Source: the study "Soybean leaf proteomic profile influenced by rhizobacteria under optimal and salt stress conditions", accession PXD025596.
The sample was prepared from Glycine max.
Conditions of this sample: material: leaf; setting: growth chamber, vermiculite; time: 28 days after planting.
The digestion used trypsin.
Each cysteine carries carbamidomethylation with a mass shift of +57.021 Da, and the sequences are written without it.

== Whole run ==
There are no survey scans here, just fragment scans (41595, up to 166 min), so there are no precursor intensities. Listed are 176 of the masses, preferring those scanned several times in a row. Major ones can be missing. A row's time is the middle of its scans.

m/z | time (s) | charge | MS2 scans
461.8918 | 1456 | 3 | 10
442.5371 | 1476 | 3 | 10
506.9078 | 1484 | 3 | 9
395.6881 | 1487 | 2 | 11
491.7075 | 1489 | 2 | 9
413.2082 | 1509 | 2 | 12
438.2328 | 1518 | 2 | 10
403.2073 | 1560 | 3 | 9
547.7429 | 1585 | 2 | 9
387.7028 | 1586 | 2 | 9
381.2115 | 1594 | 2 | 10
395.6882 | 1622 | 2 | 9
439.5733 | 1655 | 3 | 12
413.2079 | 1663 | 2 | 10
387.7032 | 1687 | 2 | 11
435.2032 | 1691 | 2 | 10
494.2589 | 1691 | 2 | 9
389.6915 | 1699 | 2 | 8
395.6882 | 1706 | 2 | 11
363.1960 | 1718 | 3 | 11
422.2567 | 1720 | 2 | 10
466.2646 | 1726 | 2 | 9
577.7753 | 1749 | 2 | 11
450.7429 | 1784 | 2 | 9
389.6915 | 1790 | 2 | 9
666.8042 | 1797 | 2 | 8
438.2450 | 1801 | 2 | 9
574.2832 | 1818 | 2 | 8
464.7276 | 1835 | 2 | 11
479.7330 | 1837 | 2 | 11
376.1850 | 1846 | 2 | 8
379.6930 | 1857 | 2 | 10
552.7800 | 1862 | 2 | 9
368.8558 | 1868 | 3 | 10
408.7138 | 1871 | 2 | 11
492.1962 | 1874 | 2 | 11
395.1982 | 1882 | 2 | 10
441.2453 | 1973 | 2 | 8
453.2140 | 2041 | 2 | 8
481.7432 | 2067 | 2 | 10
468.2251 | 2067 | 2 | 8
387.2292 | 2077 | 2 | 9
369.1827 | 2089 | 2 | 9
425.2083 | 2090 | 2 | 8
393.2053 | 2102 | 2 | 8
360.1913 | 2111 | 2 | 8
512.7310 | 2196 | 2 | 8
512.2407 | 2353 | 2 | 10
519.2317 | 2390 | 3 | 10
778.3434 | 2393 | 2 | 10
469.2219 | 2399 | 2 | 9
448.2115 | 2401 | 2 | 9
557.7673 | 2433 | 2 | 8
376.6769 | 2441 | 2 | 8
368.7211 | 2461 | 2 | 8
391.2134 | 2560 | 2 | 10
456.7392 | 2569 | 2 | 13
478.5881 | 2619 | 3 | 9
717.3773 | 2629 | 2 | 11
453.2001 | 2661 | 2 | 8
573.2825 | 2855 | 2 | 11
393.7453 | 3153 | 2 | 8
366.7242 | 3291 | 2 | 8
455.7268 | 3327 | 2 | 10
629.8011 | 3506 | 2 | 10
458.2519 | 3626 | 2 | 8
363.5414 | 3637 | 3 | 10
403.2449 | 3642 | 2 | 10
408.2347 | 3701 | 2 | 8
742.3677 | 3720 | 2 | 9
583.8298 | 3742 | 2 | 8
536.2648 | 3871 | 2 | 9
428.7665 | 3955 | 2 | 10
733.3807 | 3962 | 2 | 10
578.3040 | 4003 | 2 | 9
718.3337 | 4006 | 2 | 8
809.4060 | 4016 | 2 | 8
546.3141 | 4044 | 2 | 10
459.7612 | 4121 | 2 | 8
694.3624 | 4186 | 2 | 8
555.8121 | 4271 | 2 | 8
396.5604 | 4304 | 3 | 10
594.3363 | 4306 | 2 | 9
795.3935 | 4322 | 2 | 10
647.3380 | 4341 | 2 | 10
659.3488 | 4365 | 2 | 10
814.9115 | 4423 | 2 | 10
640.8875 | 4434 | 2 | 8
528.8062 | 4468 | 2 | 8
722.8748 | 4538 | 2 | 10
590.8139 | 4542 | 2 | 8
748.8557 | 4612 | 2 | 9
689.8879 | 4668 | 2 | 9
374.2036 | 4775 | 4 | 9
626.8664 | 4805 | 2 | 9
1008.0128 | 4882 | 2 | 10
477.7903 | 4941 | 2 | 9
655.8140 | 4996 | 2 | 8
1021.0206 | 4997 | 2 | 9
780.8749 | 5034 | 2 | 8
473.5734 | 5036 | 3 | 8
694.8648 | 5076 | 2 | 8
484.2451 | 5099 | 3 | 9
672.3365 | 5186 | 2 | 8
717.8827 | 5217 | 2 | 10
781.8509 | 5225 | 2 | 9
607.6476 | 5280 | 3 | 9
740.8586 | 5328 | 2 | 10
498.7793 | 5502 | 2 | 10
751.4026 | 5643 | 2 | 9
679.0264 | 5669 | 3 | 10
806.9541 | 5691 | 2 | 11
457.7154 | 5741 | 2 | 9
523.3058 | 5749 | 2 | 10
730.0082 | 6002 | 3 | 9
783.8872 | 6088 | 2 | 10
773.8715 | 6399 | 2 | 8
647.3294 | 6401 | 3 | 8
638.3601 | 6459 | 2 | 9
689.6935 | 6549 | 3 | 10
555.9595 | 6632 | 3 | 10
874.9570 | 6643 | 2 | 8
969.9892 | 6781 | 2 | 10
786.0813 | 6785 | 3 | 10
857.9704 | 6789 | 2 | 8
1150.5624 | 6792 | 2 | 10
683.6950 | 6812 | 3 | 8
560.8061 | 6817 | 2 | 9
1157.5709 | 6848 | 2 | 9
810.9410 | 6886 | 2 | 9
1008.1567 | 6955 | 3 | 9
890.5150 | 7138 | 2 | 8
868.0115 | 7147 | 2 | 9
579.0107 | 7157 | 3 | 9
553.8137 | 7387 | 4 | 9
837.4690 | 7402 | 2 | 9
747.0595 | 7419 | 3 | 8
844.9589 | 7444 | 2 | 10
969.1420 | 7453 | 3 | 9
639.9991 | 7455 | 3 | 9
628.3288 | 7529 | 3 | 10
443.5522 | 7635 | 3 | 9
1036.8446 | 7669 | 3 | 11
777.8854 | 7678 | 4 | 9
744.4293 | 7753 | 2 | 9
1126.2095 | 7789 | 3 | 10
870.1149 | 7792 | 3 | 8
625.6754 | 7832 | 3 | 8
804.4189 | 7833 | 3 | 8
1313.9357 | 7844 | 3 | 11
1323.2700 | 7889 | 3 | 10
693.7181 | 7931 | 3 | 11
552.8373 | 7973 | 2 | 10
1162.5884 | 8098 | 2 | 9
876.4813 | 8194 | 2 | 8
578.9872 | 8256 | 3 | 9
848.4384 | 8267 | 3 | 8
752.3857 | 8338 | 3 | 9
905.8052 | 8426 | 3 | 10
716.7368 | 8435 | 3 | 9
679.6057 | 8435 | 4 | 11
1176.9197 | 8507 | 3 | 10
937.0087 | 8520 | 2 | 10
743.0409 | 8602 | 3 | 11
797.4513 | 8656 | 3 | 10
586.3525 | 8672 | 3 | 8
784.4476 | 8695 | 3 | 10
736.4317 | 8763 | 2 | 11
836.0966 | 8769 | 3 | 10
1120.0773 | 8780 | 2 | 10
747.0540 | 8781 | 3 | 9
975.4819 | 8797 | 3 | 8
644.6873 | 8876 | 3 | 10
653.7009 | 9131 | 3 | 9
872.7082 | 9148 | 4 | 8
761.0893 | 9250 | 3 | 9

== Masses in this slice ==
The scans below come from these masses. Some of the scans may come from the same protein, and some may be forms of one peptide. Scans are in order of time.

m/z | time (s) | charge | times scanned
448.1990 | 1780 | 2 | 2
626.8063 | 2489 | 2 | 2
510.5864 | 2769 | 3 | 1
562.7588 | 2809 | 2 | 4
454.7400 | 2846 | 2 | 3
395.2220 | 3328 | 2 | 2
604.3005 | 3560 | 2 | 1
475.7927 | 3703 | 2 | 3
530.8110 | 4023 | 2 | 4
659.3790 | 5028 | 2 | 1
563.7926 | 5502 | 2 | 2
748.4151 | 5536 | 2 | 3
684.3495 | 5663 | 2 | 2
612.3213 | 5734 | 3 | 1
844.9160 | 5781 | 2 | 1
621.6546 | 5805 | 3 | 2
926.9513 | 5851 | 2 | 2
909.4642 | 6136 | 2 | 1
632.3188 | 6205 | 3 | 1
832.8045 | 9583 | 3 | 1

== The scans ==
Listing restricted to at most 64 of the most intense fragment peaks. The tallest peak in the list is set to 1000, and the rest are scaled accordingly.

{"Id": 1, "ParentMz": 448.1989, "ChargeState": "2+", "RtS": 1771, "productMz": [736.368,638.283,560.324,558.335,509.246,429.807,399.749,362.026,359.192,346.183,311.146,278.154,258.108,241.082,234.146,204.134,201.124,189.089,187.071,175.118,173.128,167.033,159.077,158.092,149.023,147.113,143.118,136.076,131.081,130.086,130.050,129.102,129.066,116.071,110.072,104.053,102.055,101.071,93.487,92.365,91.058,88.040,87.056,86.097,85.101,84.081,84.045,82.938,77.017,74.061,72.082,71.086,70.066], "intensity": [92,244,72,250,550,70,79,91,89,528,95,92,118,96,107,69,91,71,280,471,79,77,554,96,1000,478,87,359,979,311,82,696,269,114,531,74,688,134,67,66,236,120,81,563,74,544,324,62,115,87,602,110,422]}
Shortlist:
  AGEEYGGGR, confident, 98%
Peak identities: 175.118 (y1 +R); 346.183 (y4 +GGG); 509.246 (y5 +Y); 638.283 (y6 +E); 129.066 (b2 +AG); 258.108 (b3 +E); 158.092 (y1-NH3); 101.071 (a2); 84.045 (E-H2O immonium); 102.055 (E immonium); 136.076 (Y immonium)

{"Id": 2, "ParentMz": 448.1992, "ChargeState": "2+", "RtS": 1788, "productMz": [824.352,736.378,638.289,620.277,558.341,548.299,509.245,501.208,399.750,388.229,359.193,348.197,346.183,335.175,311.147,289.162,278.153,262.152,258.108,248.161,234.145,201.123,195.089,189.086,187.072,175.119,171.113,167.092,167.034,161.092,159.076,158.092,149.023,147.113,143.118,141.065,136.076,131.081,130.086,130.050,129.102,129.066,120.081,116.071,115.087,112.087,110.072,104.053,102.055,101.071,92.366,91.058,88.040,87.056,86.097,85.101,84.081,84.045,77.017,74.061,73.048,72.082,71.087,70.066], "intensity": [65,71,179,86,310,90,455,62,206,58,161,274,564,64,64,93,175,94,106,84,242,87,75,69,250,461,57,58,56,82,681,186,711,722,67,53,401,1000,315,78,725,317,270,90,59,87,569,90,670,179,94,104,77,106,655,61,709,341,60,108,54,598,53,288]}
The same precursor as scan 1 and at about the same time. Shared peaks include that scan's b2, b3, y1, y4, y5 and y6.
Shortlist:
  AGEEYGGGR, confident, 99%
Peak identities: 175.119 (y1 +R); 289.162 (y3 +GG); 346.183 (y4 +G); 509.245 (y5 +Y); 638.289 (y6 +E); 824.352 (y8 +GE); 129.066 (b2 +AG); 258.108 (b3 +E); 158.092 (y1-NH3); 620.277 (y6-H2O); 101.071 (a2); 84.045 (E-H2O immonium); 102.055 (E immonium); 112.087 (R-NH3 immonium); 136.076 (Y immonium)

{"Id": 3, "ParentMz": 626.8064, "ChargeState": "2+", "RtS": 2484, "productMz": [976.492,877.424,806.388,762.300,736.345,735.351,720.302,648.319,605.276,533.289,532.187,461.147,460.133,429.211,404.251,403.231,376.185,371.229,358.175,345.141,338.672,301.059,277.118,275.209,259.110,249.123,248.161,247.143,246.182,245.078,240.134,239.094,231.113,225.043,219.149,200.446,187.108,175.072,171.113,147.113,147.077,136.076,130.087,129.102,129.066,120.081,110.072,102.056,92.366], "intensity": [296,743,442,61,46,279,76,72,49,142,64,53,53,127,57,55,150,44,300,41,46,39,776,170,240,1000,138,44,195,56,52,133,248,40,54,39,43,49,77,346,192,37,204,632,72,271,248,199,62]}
Shortlist:
  EFVAASDEEKK, confident, 99%
Peak identities: 147.113 (y1 +K); 275.209 (y2 +K); 404.251 (y3 +E); 533.289 (y4 +E); 648.319 (y5 +D); 735.351 (y6 +S); 806.388 (y7 +A); 877.424 (y8 +A); 976.492 (y9 +V); 277.118 (b2 +EF); 376.185 (b3 +V); 129.102 (y1-H2O); 130.087 (y1-NH3); 259.110 (b2-H2O); 358.175 (b3-H2O); 429.211 (b4-H2O); 102.056 (a1); 249.123 (a2); 171.113 (internal VA); 219.149 (internal FV-CO); 245.078 (internal DE); 247.143 (internal FV); 345.141 (internal AASD); 120.081 (F immonium)

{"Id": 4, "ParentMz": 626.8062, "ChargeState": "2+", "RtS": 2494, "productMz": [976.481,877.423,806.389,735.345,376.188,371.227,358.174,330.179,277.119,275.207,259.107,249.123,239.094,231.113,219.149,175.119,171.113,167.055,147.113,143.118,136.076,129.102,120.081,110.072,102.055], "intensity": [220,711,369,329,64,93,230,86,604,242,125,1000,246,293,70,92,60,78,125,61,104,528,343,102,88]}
Same precursor as scan 3 and at about the same time. Shared peaks include that scan's b2, b3, y1, y2, y6, y7, y8 and y9.
Shortlist:
  EFVAASDEEKK, confident, 99%
Peak identities: 147.113 (y1 +K); 275.207 (y2 +K); 735.345 (y6); 806.389 (y7 +A); 877.423 (y8 +A); 976.481 (y9 +V); 277.119 (b2 +EF); 376.188 (b3 +V); 129.102 (y1-H2O); 259.107 (b2-H2O); 358.174 (b3-H2O); 102.055 (a1); 249.123 (a2); 143.118 (internal VA-CO); 171.113 (internal VA); 120.081 (F immonium)

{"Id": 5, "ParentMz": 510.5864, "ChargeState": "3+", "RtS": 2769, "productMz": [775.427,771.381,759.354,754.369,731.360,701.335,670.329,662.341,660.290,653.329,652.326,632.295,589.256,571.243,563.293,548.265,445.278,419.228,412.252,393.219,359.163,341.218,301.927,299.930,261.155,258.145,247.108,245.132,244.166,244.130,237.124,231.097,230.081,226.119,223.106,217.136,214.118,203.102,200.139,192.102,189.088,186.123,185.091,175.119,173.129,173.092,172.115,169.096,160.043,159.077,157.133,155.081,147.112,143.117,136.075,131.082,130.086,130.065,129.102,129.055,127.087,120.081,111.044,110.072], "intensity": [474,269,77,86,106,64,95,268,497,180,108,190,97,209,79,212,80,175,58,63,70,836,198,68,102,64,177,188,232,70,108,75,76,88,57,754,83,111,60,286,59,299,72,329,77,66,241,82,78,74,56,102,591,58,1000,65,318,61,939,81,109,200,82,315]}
Shortlist:
  RSDETAVTEEAPPK, confident, 99%
Peak identities: 147.112 (y1 +K); 244.166 (y2 +P); 341.218 (y3 +P); 412.252 (y4 +A); 670.329 (y6 +EE); 771.381 (y7 +T); 359.163 (b3 +RSD); 589.256 (b5 +ET); 660.290 (b6 +A); 759.354 (b7 +V); 129.102 (y1-H2O); 130.086 (y1-NH3); 652.326 (y6-H2O); 754.369 (y7-NH3); 571.243 (b5-H2O); 632.295 (a6); 731.360 (a7)

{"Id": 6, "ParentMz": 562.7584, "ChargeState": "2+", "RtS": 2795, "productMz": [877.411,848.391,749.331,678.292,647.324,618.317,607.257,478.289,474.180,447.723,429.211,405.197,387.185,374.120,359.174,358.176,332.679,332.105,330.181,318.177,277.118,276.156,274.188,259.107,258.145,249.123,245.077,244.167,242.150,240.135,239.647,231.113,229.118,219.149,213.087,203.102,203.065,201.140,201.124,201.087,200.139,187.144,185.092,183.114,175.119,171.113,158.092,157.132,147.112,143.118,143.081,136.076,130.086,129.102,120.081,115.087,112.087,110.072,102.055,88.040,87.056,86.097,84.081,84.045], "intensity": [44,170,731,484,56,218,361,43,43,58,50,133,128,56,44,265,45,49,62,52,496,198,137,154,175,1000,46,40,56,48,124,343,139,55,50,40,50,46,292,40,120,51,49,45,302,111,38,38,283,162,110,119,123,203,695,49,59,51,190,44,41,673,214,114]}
Against scan 4, this peptide measures about 128.10 Da lighter. Recurring here: that scan's b2 and y1. Moved by the same mass: that scan's y6 to 607.257 (y5 here), y7 to 678.292 (y6 here), y8 to 749.331 (y7 here), y9 to 848.391 (y8 here).
Shortlist:
  EFVAASDEEK, confident, 99%
Peak identities: 147.112 (y1 +K); 276.156 (y2 +E); 405.197 (y3 +E); 607.257 (y5 +SD); 678.292 (y6 +A); 749.331 (y7 +A); 848.391 (y8 +V); 277.118 (b2 +EF); 129.102 (y1-H2O); 130.086 (y1-NH3); 258.145 (y2-H2O); 387.185 (y3-H2O); 259.107 (b2-H2O); 358.176 (b3-H2O); 429.211 (b4-H2O); 102.055 (a1); 249.123 (a2); 115.087 (internal AA-CO); 143.081 (internal AA); 143.118 (internal VA-CO); 171.113 (internal VA); 203.065 (internal SD); 242.150 (internal VAA); 245.077 (internal DE); 374.120 (internal DEE); 84.045 (E-H2O immonium); 84.081 (K-NH3 immonium); 88.040 (D immonium); 120.081 (F immonium)

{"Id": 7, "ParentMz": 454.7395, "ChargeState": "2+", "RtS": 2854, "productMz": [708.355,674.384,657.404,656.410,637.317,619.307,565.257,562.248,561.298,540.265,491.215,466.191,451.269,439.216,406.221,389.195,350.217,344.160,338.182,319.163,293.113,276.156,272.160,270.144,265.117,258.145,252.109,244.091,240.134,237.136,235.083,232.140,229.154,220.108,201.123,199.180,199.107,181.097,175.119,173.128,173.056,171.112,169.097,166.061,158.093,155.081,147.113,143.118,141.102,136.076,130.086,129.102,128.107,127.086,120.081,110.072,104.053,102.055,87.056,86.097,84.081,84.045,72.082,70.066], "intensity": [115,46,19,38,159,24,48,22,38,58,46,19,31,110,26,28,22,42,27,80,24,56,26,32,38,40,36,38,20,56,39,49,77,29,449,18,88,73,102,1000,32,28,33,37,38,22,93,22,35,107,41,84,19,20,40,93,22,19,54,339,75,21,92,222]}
Shortlist:
  SLAPTYEK, confident, 99%
Peak identities: 147.113 (y1 +K); 276.156 (y2 +E); 439.216 (y3 +Y); 540.265 (y4 +T); 637.317 (y5 +P); 319.163 (y5++); 708.355 (y6 +A); 201.123 (b2 +SL); 272.160 (b3 +A); 129.102 (y1-H2O); 130.086 (y1-NH3); 258.145 (y2-H2O); 619.307 (y5-H2O); 173.128 (a2); 141.102 (internal AP-CO); 169.097 (internal AP); 171.112 (internal PT-CO); 181.097 (internal PT-H2O); 199.107 (internal PT); 265.117 (internal TY); 270.144 (internal APT); 293.113 (internal YE); 491.215 (internal PTYE); 70.066 (P immonium); 84.045 (E-H2O immonium); 84.081 (K-NH3 immonium); 86.097 (L/I immonium); 102.055 (E immonium); 136.076 (Y immonium)

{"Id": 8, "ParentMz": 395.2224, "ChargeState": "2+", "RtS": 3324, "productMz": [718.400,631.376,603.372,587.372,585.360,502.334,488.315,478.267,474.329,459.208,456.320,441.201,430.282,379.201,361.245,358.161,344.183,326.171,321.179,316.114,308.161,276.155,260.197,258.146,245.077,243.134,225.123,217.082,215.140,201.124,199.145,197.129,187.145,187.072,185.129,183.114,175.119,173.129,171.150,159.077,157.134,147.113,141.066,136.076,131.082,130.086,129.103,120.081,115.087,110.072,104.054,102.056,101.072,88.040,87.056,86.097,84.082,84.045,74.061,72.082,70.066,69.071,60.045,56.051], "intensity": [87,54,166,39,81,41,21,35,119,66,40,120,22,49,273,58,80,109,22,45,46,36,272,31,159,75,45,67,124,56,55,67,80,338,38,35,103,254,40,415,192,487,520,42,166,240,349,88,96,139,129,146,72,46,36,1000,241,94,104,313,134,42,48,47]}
Shortlist:
  ADELTLK, confident, 99%
Peak identities: 147.113 (y1 +K); 260.197 (y2 +L); 361.245 (y3 +T); 474.329 (y4 +L); 603.372 (y5 +E); 718.400 (y6 +D); 187.072 (b2 +AD); 316.114 (b3 +E); 129.103 (y1-H2O); 130.086 (y1-NH3); 456.320 (y4-H2O); 585.360 (y5-H2O); 159.077 (a2); 187.145 (internal LT-CO); 197.129 (internal LT-H2O); 215.140 (internal LT); 217.082 (internal DE-CO); 225.123 (internal EL-H2O); 243.134 (internal EL); 245.077 (internal DE); 326.171 (internal ELT-H2O); 344.183 (internal ELT); 358.161 (internal DEL); 459.208 (internal DELT); 74.061 (T immonium); 84.045 (E-H2O immonium); 84.082 (K-NH3 immonium); 86.097 (L/I immonium); 88.040 (D immonium); 102.056 (E immonium)

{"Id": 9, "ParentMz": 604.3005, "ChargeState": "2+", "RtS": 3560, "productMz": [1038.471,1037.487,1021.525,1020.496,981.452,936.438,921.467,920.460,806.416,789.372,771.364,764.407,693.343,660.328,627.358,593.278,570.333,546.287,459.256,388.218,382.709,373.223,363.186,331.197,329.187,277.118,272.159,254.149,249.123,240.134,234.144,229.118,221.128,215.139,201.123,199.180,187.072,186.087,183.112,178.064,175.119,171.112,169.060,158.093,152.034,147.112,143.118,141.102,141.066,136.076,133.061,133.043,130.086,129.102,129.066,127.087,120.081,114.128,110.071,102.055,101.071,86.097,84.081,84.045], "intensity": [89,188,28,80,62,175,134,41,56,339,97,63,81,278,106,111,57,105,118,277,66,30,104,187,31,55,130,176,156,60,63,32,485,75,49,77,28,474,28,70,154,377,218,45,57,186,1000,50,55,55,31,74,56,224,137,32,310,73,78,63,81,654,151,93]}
Shortlist:
  GITFENSAGPSK, confident, 99%
Peak identities: 147.112 (y1 +K); 234.144 (y2 +S); 331.197 (y3 +P); 388.218 (y4 +G); 459.256 (y5 +A); 546.287 (y6 +S); 660.328 (y7 +N); 789.372 (y8 +E); 936.438 (y9 +F); 1037.487 (y10 +T); 171.112 (b2 +GI); 272.159 (b3 +T); 129.102 (y1-H2O); 130.086 (y1-NH3); 771.364 (y8-H2O); 254.149 (b3-H2O); 143.118 (a2); 101.071 (internal AG-CO); 129.066 (internal AG); 215.139 (internal IT); 221.128 (internal TF-CO); 249.123 (internal TF); 277.118 (internal FE); 84.045 (E-H2O immonium); 84.081 (K-NH3 immonium); 86.097 (L/I immonium); 102.055 (E immonium); 120.081 (F immonium)

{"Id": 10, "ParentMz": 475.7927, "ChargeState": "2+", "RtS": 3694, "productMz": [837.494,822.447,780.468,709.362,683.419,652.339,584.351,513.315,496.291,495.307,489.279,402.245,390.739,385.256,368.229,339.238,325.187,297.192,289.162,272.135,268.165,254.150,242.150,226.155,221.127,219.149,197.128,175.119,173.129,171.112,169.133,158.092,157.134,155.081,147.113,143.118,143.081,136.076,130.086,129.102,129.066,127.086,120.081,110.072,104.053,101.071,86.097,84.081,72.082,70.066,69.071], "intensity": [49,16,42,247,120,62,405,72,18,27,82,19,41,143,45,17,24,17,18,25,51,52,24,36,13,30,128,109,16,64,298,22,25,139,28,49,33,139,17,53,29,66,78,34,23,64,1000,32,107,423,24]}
Shortlist:
  LGPVAQPIR, confident, 99%
Peak identities: 175.119 (y1 +R); 385.256 (y3 +PI); 513.315 (y4 +Q); 584.351 (y5 +A); 683.419 (y6 +V); 780.468 (y7 +P); 390.739 (y7++); 837.494 (y8 +G); 171.112 (b2 +LG); 268.165 (b3 +P); 158.092 (y1-NH3); 368.229 (y3-NH3); 496.291 (y4-NH3); 143.118 (a2); 127.086 (internal GP-CO); 155.081 (internal GP); 169.133 (internal PV-CO); 197.128 (internal PV); 254.150 (internal GPV); 325.187 (internal GPVA); 70.066 (P immonium); 72.082 (V immonium); 86.097 (L/I immonium); 101.071 (Q immonium)

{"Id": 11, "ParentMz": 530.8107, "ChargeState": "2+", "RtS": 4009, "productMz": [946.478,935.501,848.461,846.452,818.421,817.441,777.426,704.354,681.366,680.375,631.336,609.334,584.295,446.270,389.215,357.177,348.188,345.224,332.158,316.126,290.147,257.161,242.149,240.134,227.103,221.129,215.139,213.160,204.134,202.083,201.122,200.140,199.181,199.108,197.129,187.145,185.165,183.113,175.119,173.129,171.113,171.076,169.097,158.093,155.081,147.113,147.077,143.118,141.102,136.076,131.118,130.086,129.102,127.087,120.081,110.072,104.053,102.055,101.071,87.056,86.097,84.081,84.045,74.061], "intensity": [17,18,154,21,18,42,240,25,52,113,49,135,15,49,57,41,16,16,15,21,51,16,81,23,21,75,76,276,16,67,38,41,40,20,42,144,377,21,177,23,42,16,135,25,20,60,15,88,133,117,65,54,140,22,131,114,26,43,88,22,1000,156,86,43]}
Shortlist:
  LVAPAYTAVR, confident, 99%
Peak identities: 175.119 (y1 +R); 345.224 (y3 +AV); 446.270 (y4 +T); 609.334 (y5 +Y); 680.375 (y6 +A); 777.426 (y7 +P); 389.215 (y7++); 848.461 (y8 +A); 213.160 (b2 +LV); 158.093 (y1-NH3); 257.161 (y2-NH3); 185.165 (a2); 141.102 (internal AP-CO); 143.118 (internal VA-CO); 169.097 (internal AP); 171.113 (internal VA); 240.134 (internal APA); 332.158 (internal PAY); 74.061 (T immonium); 86.097 (L/I immonium); 136.076 (Y immonium)

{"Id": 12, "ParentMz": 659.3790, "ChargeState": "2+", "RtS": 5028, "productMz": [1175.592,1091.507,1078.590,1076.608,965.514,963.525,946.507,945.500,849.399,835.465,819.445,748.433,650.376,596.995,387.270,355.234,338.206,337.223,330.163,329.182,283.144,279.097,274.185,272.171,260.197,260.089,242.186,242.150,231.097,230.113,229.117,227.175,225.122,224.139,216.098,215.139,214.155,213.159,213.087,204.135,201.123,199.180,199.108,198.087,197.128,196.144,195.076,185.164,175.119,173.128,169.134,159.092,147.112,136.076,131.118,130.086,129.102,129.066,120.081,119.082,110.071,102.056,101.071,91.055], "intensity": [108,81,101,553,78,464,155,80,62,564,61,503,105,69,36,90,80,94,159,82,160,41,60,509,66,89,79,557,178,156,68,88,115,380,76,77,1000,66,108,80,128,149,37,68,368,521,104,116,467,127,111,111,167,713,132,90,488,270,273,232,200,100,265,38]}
Shortlist:
  QIIQSPTYIVR, confident, 99%
Peak identities: 175.119 (y1 +R); 274.185 (y2 +V); 387.270 (y3 +I); 748.433 (y6 +PTY); 835.465 (y7 +S); 963.525 (y8 +Q); 1076.608 (y9 +I); 242.150 (b2 +QI); 355.234 (b3 +I); 224.139 (b2-H2O); 225.122 (b2-NH3); 337.223 (b3-H2O); 338.206 (b3-NH3); 101.071 (a1); 214.155 (a2); 650.376 (precursor-H2O++); 185.164 (internal IV-CO); 198.087 (internal QS-H2O); 199.108 (internal PT); 199.180 (internal II-CO); 213.159 (internal IV); 216.098 (internal QS); 227.175 (internal II); 329.182 (internal IQS); 136.076 (Y immonium)

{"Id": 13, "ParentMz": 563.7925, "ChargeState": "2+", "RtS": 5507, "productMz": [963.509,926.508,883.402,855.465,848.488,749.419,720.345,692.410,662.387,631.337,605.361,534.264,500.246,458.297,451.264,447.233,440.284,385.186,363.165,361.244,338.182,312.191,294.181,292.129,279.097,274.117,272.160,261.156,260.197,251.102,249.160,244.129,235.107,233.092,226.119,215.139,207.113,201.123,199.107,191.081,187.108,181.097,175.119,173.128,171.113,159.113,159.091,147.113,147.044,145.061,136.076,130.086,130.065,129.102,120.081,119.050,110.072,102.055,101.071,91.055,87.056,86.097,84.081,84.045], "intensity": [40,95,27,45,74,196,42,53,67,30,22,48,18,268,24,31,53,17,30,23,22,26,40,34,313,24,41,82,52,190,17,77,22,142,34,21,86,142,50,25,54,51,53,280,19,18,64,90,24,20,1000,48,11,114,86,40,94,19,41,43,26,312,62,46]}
Shortlist:
  YDVSGFPTLK, confident, 99%
Peak identities: 147.113 (y1 +K); 260.197 (y2 +L); 361.244 (y3 +T); 458.297 (y4 +P); 605.361 (y5 +F); 662.387 (y6 +G); 749.419 (y7 +S); 848.488 (y8 +V); 963.509 (y9 +D); 279.097 (b2 +YD); 129.102 (y1-H2O); 130.086 (y1-NH3); 440.284 (y4-H2O); 294.181 (y5-H2O++); 251.102 (a2); 145.061 (internal SG); 159.113 (internal VS-CO); 171.113 (internal PT-CO); 181.097 (internal PT-H2O); 187.108 (internal VS); 199.107 (internal PT); 215.139 (internal TL); 226.119 (internal VSG-H2O); 244.129 (internal VSG); 274.117 (internal SGF-H2O); 292.129 (internal SGF); 312.191 (internal PTL); 84.081 (K-NH3 immonium); 86.097 (L/I immonium); 120.081 (F immonium); 136.076 (Y immonium)

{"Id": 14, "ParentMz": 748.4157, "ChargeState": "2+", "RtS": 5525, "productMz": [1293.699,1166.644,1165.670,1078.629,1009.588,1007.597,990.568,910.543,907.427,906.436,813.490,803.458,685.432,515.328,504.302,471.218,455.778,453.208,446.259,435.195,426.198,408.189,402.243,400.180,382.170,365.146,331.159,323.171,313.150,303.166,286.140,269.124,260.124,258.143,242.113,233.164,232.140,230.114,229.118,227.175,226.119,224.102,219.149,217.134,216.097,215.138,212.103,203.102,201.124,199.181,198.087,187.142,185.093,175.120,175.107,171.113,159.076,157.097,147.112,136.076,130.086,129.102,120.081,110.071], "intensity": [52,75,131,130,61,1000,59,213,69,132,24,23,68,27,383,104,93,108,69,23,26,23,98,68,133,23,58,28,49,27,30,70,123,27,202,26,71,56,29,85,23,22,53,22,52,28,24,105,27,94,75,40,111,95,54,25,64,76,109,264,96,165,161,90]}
Shortlist:
  TTGASAPPQGLLGLGR, confident, 99%
Peak identities: 175.120 (y1 +R); 232.140 (y2 +G); 402.243 (y4 +GL); 515.328 (y5 +L); 685.432 (y7 +GL); 813.490 (y8 +Q); 910.543 (y9 +P); 455.778 (y9++); 1007.597 (y10 +P); 504.302 (y10++); 1078.629 (y11 +A); 1165.670 (y12 +S); 203.102 (b2 +TT); 260.124 (b3 +G); 331.159 (b4 +A); 990.568 (y10-NH3); 185.093 (b2-H2O); 242.113 (b3-H2O); 313.150 (b4-H2O); 400.180 (b5-H2O); 471.218 (b6-H2O); 175.107 (a2); 303.166 (a4); 159.076 (internal TG); 171.113 (internal GL); 198.087 (internal GAS-H2O); 199.181 (internal LL-CO); 212.103 (internal TGA-H2O); 216.097 (internal GAS); 226.119 (internal PQ); 227.175 (internal LL); 230.114 (internal TGA); 323.171 (internal PPQ)

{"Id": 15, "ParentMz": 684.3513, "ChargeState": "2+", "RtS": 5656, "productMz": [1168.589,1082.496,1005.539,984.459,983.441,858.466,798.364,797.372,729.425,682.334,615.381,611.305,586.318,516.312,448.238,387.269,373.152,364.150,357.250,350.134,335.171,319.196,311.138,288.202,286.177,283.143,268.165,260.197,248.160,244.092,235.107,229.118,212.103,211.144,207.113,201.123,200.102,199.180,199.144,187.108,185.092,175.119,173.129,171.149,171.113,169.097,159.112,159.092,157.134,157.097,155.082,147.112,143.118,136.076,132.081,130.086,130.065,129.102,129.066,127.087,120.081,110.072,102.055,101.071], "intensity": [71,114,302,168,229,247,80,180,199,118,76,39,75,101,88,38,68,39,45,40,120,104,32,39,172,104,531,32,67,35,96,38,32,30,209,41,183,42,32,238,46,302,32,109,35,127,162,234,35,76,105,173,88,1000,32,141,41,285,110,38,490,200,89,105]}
Shortlist:
  AGAYFENVEVIR, confident, 99%
Peak identities: 175.119 (y1 +R); 288.202 (y2 +I); 387.269 (y3 +V); 516.312 (y4 +E); 615.381 (y5 +V); 729.425 (y6 +N); 858.466 (y7 +E); 1005.539 (y8 +F); 1168.589 (y9 +Y); 129.066 (b2 +AG); 200.102 (b3 +A); 101.071 (a2); 102.055 (E immonium); 120.081 (F immonium); 136.076 (Y immonium)
Further peaks fit a co-eluting peptide: VSVVWDAYEATK, charge 2, m/z 684.35; its peaks: 147.112 (y1); 187.108 (b2); 248.160 (y2); 286.177 (b3); 319.196 (y3); 448.238 (y4); 611.305 (y5); 682.334 (y6); 983.441 (y8)

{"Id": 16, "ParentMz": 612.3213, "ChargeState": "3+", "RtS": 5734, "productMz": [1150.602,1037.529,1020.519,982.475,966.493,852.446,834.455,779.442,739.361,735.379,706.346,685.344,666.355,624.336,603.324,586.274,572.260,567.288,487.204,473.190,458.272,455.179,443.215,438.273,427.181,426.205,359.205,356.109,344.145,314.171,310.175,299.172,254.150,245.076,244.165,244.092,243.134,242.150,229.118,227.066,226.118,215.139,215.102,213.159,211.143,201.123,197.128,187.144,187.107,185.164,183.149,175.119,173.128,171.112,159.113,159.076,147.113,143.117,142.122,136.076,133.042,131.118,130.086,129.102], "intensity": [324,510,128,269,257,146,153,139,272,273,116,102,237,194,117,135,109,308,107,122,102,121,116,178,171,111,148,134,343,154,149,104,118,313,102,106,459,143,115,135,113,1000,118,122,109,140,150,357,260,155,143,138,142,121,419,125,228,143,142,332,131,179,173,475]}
Shortlist:
  LEEDVVIANLDADKYK, confident, 99%
Peak identities: 147.113 (y1 +K); 310.175 (y2 +Y); 438.273 (y3 +K); 624.336 (y5 +AD); 739.361 (y6 +D); 852.446 (y7 +L); 966.493 (y8 +N); 1037.529 (y9 +A); 1150.602 (y10 +I); 243.134 (b2 +LE); 487.204 (b4 +ED); 586.274 (b5 +V); 685.344 (b6 +V); 129.102 (y1-H2O); 130.086 (y1-NH3); 567.288 (y10-NH3++); 666.355 (y12-NH3++); 215.139 (a2); 185.164 (internal VI-CO); 187.107 (internal DV-CO); 201.123 (internal LD-CO); 213.159 (internal VI); 215.102 (internal DV); 227.066 (internal ED-H2O); 229.118 (internal LD); 245.076 (internal ED); 299.172 (internal IAN); 314.171 (internal DVV); 344.145 (internal EDV); 443.215 (internal EDVV); 473.190 (internal EEDV); 136.076 (Y immonium)

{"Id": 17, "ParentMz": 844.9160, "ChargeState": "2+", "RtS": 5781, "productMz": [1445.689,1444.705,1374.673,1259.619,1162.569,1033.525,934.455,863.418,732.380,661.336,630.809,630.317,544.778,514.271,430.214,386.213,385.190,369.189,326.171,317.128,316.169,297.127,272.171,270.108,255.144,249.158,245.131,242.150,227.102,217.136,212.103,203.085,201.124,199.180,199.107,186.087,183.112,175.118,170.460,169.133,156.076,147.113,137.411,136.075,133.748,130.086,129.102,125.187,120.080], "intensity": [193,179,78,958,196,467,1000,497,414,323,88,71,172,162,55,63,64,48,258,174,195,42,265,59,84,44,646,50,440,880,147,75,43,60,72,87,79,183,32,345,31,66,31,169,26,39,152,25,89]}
Shortlist:
  IMANPEVAMAFQNPR, confident, 99%
Peak identities: 175.118 (y1 +R); 272.171 (y2 +P); 386.213 (y3 +N); 514.271 (y4 +Q); 661.336 (y5 +F); 732.380 (y6 +A); 863.418 (y7 +M); 934.455 (y8 +A); 1033.525 (y9 +V); 1162.569 (y10 +E); 1259.619 (y11 +P); 630.317 (y11++); 1444.705 (y13 +AN); 245.131 (b2 +IM); 316.169 (b3 +A); 430.214 (b4 +N); 255.144 (y2-NH3); 369.189 (y3-NH3); 217.136 (a2); 186.087 (internal AN); 199.107 (internal PE-CO); 203.085 (internal MA); 212.103 (internal NP); 227.102 (internal PE); 317.128 (internal MAN); 326.171 (internal PEV); 120.080 (F immonium)

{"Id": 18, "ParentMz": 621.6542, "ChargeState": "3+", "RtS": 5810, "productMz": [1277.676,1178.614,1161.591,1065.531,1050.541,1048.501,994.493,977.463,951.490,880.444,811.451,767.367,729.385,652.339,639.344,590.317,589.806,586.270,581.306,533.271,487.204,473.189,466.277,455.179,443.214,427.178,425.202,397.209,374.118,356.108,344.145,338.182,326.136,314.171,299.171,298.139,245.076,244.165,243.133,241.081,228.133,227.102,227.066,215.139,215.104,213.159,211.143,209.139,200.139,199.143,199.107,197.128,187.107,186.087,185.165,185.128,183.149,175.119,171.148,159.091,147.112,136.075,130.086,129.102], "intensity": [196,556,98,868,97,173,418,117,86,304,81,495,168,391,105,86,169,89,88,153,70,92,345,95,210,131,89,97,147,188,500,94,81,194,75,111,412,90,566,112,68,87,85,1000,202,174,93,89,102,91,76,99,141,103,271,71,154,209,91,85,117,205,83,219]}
Shortlist:
  LEEDVVIANLDADKYR, confident, 99%
Peak identities: 175.119 (y1 +R); 338.182 (y2 +Y); 466.277 (y3 +K); 581.306 (y4 +D); 652.339 (y5 +A); 767.367 (y6 +D); 880.444 (y7 +L); 994.493 (y8 +N); 1065.531 (y9 +A); 533.271 (y9++); 1178.614 (y10 +I); 589.806 (y10++); 1277.676 (y11 +V); 639.344 (y11++); 243.133 (b2 +LE); 487.204 (b4 +ED); 586.270 (b5 +V); 977.463 (y8-NH3); 1048.501 (y9-NH3); 1161.591 (y10-NH3); 215.139 (a2); 171.148 (internal VV-CO); 185.128 (internal IA); 185.165 (internal VI-CO); 186.087 (internal AN); 187.107 (internal DV-CO); 199.143 (internal VV); 200.139 (internal NL-CO); 213.159 (internal VI); 215.104 (internal DV); 227.066 (internal ED-H2O); 228.133 (internal NL); 245.076 (internal ED); 299.171 (internal IAN); 314.171 (internal DVV); 326.136 (internal EDV-H2O); 344.145 (internal EDV); 356.108 (internal EED-H2O); 374.118 (internal EED); 443.214 (internal EDVV); 473.189 (internal EEDV); 136.075 (Y immonium)

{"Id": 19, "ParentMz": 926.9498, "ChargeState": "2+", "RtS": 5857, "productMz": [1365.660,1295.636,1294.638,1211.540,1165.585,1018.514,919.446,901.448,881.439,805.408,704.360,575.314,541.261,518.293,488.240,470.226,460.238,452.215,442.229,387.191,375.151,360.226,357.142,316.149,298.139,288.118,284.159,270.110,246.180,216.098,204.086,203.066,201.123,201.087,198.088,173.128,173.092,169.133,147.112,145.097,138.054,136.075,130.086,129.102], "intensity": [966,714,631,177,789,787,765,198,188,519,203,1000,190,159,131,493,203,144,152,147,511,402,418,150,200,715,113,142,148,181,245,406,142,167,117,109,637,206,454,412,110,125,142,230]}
Shortlist:
  TADSLAEFVNTEGGTNVK, confident, 99%
Peak identities: 147.112 (y1 +K); 246.180 (y2 +V); 360.226 (y3 +N); 518.293 (y5 +GT); 575.314 (y6 +G); 704.360 (y7 +E); 805.408 (y8 +T); 919.446 (y9 +N); 1018.514 (y10 +V); 1165.585 (y11 +F); 1294.638 (y12 +E); 1365.660 (y13 +A); 173.092 (b2 +TA); 288.118 (b3 +D); 375.151 (b4 +S); 488.240 (b5 +L); 129.102 (y1-H2O); 130.086 (y1-NH3); 270.110 (b3-H2O); 357.142 (b4-H2O); 470.226 (b5-H2O); 541.261 (b6-H2O); 145.097 (a2); 460.238 (a5); 173.128 (internal SL-CO); 198.088 (internal NT-H2O); 201.087 (internal AE); 201.123 (internal SL); 203.066 (internal DS); 216.098 (internal NT); 298.139 (internal DSL-H2O); 316.149 (internal DSL); 1295.636 (y12 M+1)

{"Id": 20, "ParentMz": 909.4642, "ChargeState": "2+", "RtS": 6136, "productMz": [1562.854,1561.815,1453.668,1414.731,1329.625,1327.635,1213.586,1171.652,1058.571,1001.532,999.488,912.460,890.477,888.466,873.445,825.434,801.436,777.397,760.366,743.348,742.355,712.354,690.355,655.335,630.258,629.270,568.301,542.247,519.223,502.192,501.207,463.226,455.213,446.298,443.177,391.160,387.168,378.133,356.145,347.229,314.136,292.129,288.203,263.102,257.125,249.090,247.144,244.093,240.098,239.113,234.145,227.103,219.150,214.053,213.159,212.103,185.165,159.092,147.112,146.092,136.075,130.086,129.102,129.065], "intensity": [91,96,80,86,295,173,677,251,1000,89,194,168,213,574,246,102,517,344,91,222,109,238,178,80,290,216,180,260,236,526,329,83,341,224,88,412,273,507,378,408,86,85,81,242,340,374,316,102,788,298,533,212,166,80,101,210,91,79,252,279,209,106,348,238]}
Shortlist:
  QQFDQIGLSPEEVISK, confident, 99%
Peak identities: 147.112 (y1 +K); 234.145 (y2 +S); 347.229 (y3 +I); 446.298 (y4 +V); 801.436 (y7 +PEE); 888.466 (y8 +S); 1058.571 (y10 +GL); 1171.652 (y11 +I); 1414.731 (y13 +DQ); 1561.815 (y14 +F); 257.125 (b2 +QQ); 519.223 (b4 +FD); 760.366 (b6 +QI); 129.102 (y1-H2O); 130.086 (y1-NH3); 239.113 (b2-H2O); 240.098 (b2-NH3); 387.168 (b3-NH3); 501.207 (b4-H2O); 502.192 (b4-NH3); 629.270 (b5-H2O); 630.258 (b5-NH3); 742.355 (b6-H2O); 743.348 (b6-NH3); 912.460 (b8-H2O); 999.488 (b9-H2O); 185.165 (internal VI-CO); 213.159 (internal VI); 227.103 (internal PE); 244.093 (internal DQ); 263.102 (internal FD); 314.136 (internal SPE); 356.145 (internal PEE); 391.160 (internal QFD); 443.177 (internal SPEE); 455.213 (internal PEEV); 568.301 (internal PEEVI); 655.335 (internal PEEVIS)

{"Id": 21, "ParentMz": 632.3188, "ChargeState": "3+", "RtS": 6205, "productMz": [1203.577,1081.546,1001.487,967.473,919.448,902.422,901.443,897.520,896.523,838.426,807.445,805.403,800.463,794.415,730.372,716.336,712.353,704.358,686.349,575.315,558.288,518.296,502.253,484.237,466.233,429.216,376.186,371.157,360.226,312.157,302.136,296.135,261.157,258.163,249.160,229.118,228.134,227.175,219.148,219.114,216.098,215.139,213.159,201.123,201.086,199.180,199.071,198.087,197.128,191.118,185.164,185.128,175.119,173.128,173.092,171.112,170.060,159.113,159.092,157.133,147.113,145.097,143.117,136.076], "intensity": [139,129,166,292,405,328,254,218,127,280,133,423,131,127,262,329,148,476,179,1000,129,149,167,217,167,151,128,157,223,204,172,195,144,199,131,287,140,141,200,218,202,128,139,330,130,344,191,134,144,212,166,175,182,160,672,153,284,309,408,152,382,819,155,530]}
Shortlist:
  TAESLVEFVNTEGGTNVK, confident, 99%
Peak identities: 147.113 (y1 +K); 360.226 (y3 +NV); 518.296 (y5 +GT); 575.315 (y6 +G); 704.358 (y7 +E); 805.403 (y8 +T); 919.448 (y9 +N); 173.092 (b2 +TA); 302.136 (b3 +E); 502.253 (b5 +SL); 730.372 (b7 +VE); 558.288 (y6-NH3); 686.349 (y7-H2O); 901.443 (y9-H2O); 902.422 (y9-NH3); 1001.487 (y10-NH3); 371.157 (b4-H2O); 484.237 (b5-H2O); 712.353 (b7-H2O); 145.097 (a2); 173.128 (internal SL-CO); 185.164 (internal LV-CO); 198.087 (internal NT-H2O); 201.086 (internal AE); 201.123 (internal SL); 213.159 (internal LV); 216.098 (internal NT); 229.118 (internal VE); 376.186 (internal VEF)

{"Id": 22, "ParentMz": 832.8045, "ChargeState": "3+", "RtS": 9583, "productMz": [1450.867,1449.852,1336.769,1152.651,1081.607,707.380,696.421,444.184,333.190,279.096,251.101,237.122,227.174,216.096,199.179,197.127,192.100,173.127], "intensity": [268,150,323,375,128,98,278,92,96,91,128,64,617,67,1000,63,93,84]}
Shortlist:
  LIYTNSGNAILALASNAIHLLWK, fairly confident, 90%
Peak identities: 333.190 (y2 +WK); 696.421 (y5 +HLL); 1081.607 (y9); 1152.651 (y10 +A); 1336.769 (y12 +AL); 1449.852 (y13 +L); 227.174 (b2 +LI); 199.179 (a2); 216.096 (internal TN)

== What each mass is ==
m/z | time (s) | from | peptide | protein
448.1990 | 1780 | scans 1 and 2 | AGEEYGGGR | protein disulfide-isomerase (C6TJT5)
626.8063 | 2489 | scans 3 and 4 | EFVAASDEEKK | protein disulfide-isomerase (C6TJT5)
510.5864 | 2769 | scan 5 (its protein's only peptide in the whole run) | RSDETAVTEEAPPK | Uncharacterized protein (I1NHP3) (rests on one peptide)
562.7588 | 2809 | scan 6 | EFVAASDEEK | protein disulfide-isomerase (C6TJT5)
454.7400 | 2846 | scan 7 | SLAPTYEK | protein disulfide-isomerase (C6TJT5)
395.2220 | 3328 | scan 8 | ADELTLK | protein disulfide-isomerase (C6TJT5)
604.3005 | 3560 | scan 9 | GITFENSAGPSK | Pectinesterase (K7MZI8)
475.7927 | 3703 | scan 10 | LGPVAQPIR | Peptidase A1 domain-containing protein (I1JW44)
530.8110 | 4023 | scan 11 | LVAPAYTAVR | Peptidase A1 domain-containing protein (I1JW44)
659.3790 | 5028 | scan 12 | QIIQSPTYIVR | Peptidase A1 domain-containing protein (I1JW44)
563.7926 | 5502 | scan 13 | YDVSGFPTLK | protein disulfide-isomerase (C6TJT5)
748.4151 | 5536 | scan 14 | TTGASAPPQGLLGLGR | Peptidase A1 domain-containing protein (I1JW44)
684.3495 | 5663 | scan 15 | AGAYFENVEVIR | Pectinesterase (K7MZI8)
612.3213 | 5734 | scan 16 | LEEDVVIANLDADKYK | protein disulfide-isomerase (C6TJT5)
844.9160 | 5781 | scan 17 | IMANPEVAMAFQNPR | Protein TIC 40, chloroplastic (K7MPZ2)
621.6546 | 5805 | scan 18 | LEEDVVIANLDADKYR | a variant or close relative of protein disulfide-isomerase (C6TJT5)
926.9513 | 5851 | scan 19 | TADSLAEFVNTEGGTNVK | protein disulfide-isomerase (C6TJT5)
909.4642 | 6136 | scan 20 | QQFDQIGLSPEEVISK | Protein TIC 40, chloroplastic (K7MPZ2)
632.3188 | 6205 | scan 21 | TAESLVEFVNTEGGTNVK | a variant or close relative of protein disulfide-isomerase (C6TJT5)
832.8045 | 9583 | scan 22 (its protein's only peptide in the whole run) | LIYTNSGNAILALASNAIHLLWK | CTLH domain-containing protein (I1KVH4) (rests on one peptide)

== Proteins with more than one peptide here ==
- Scans 1, 2, 3, 4, 6, 7, 8, 13, 16, 18, 19 and 21: 10 peptides of protein disulfide-isomerase (C6TJT5) or of its close relatives.
- Scans 9 and 15: 2 peptides of Pectinesterase (LOC100813592, K7MZI8). These scans cover residues 338-349 and 395-406 of its 615 residues.
- Scans 10, 11, 12 and 14: 4 peptides of Peptidase A1 domain-containing protein (LOC100784561, I1JW44). These scans cover residues 91-101, 206-221, 256-264 and 322-331 of its 439 residues.
- Scans 17 and 20: 2 peptides of Protein TIC 40, chloroplastic (LOC100790904, K7MPZ2). These scans cover residues 361-391 of its 432 residues.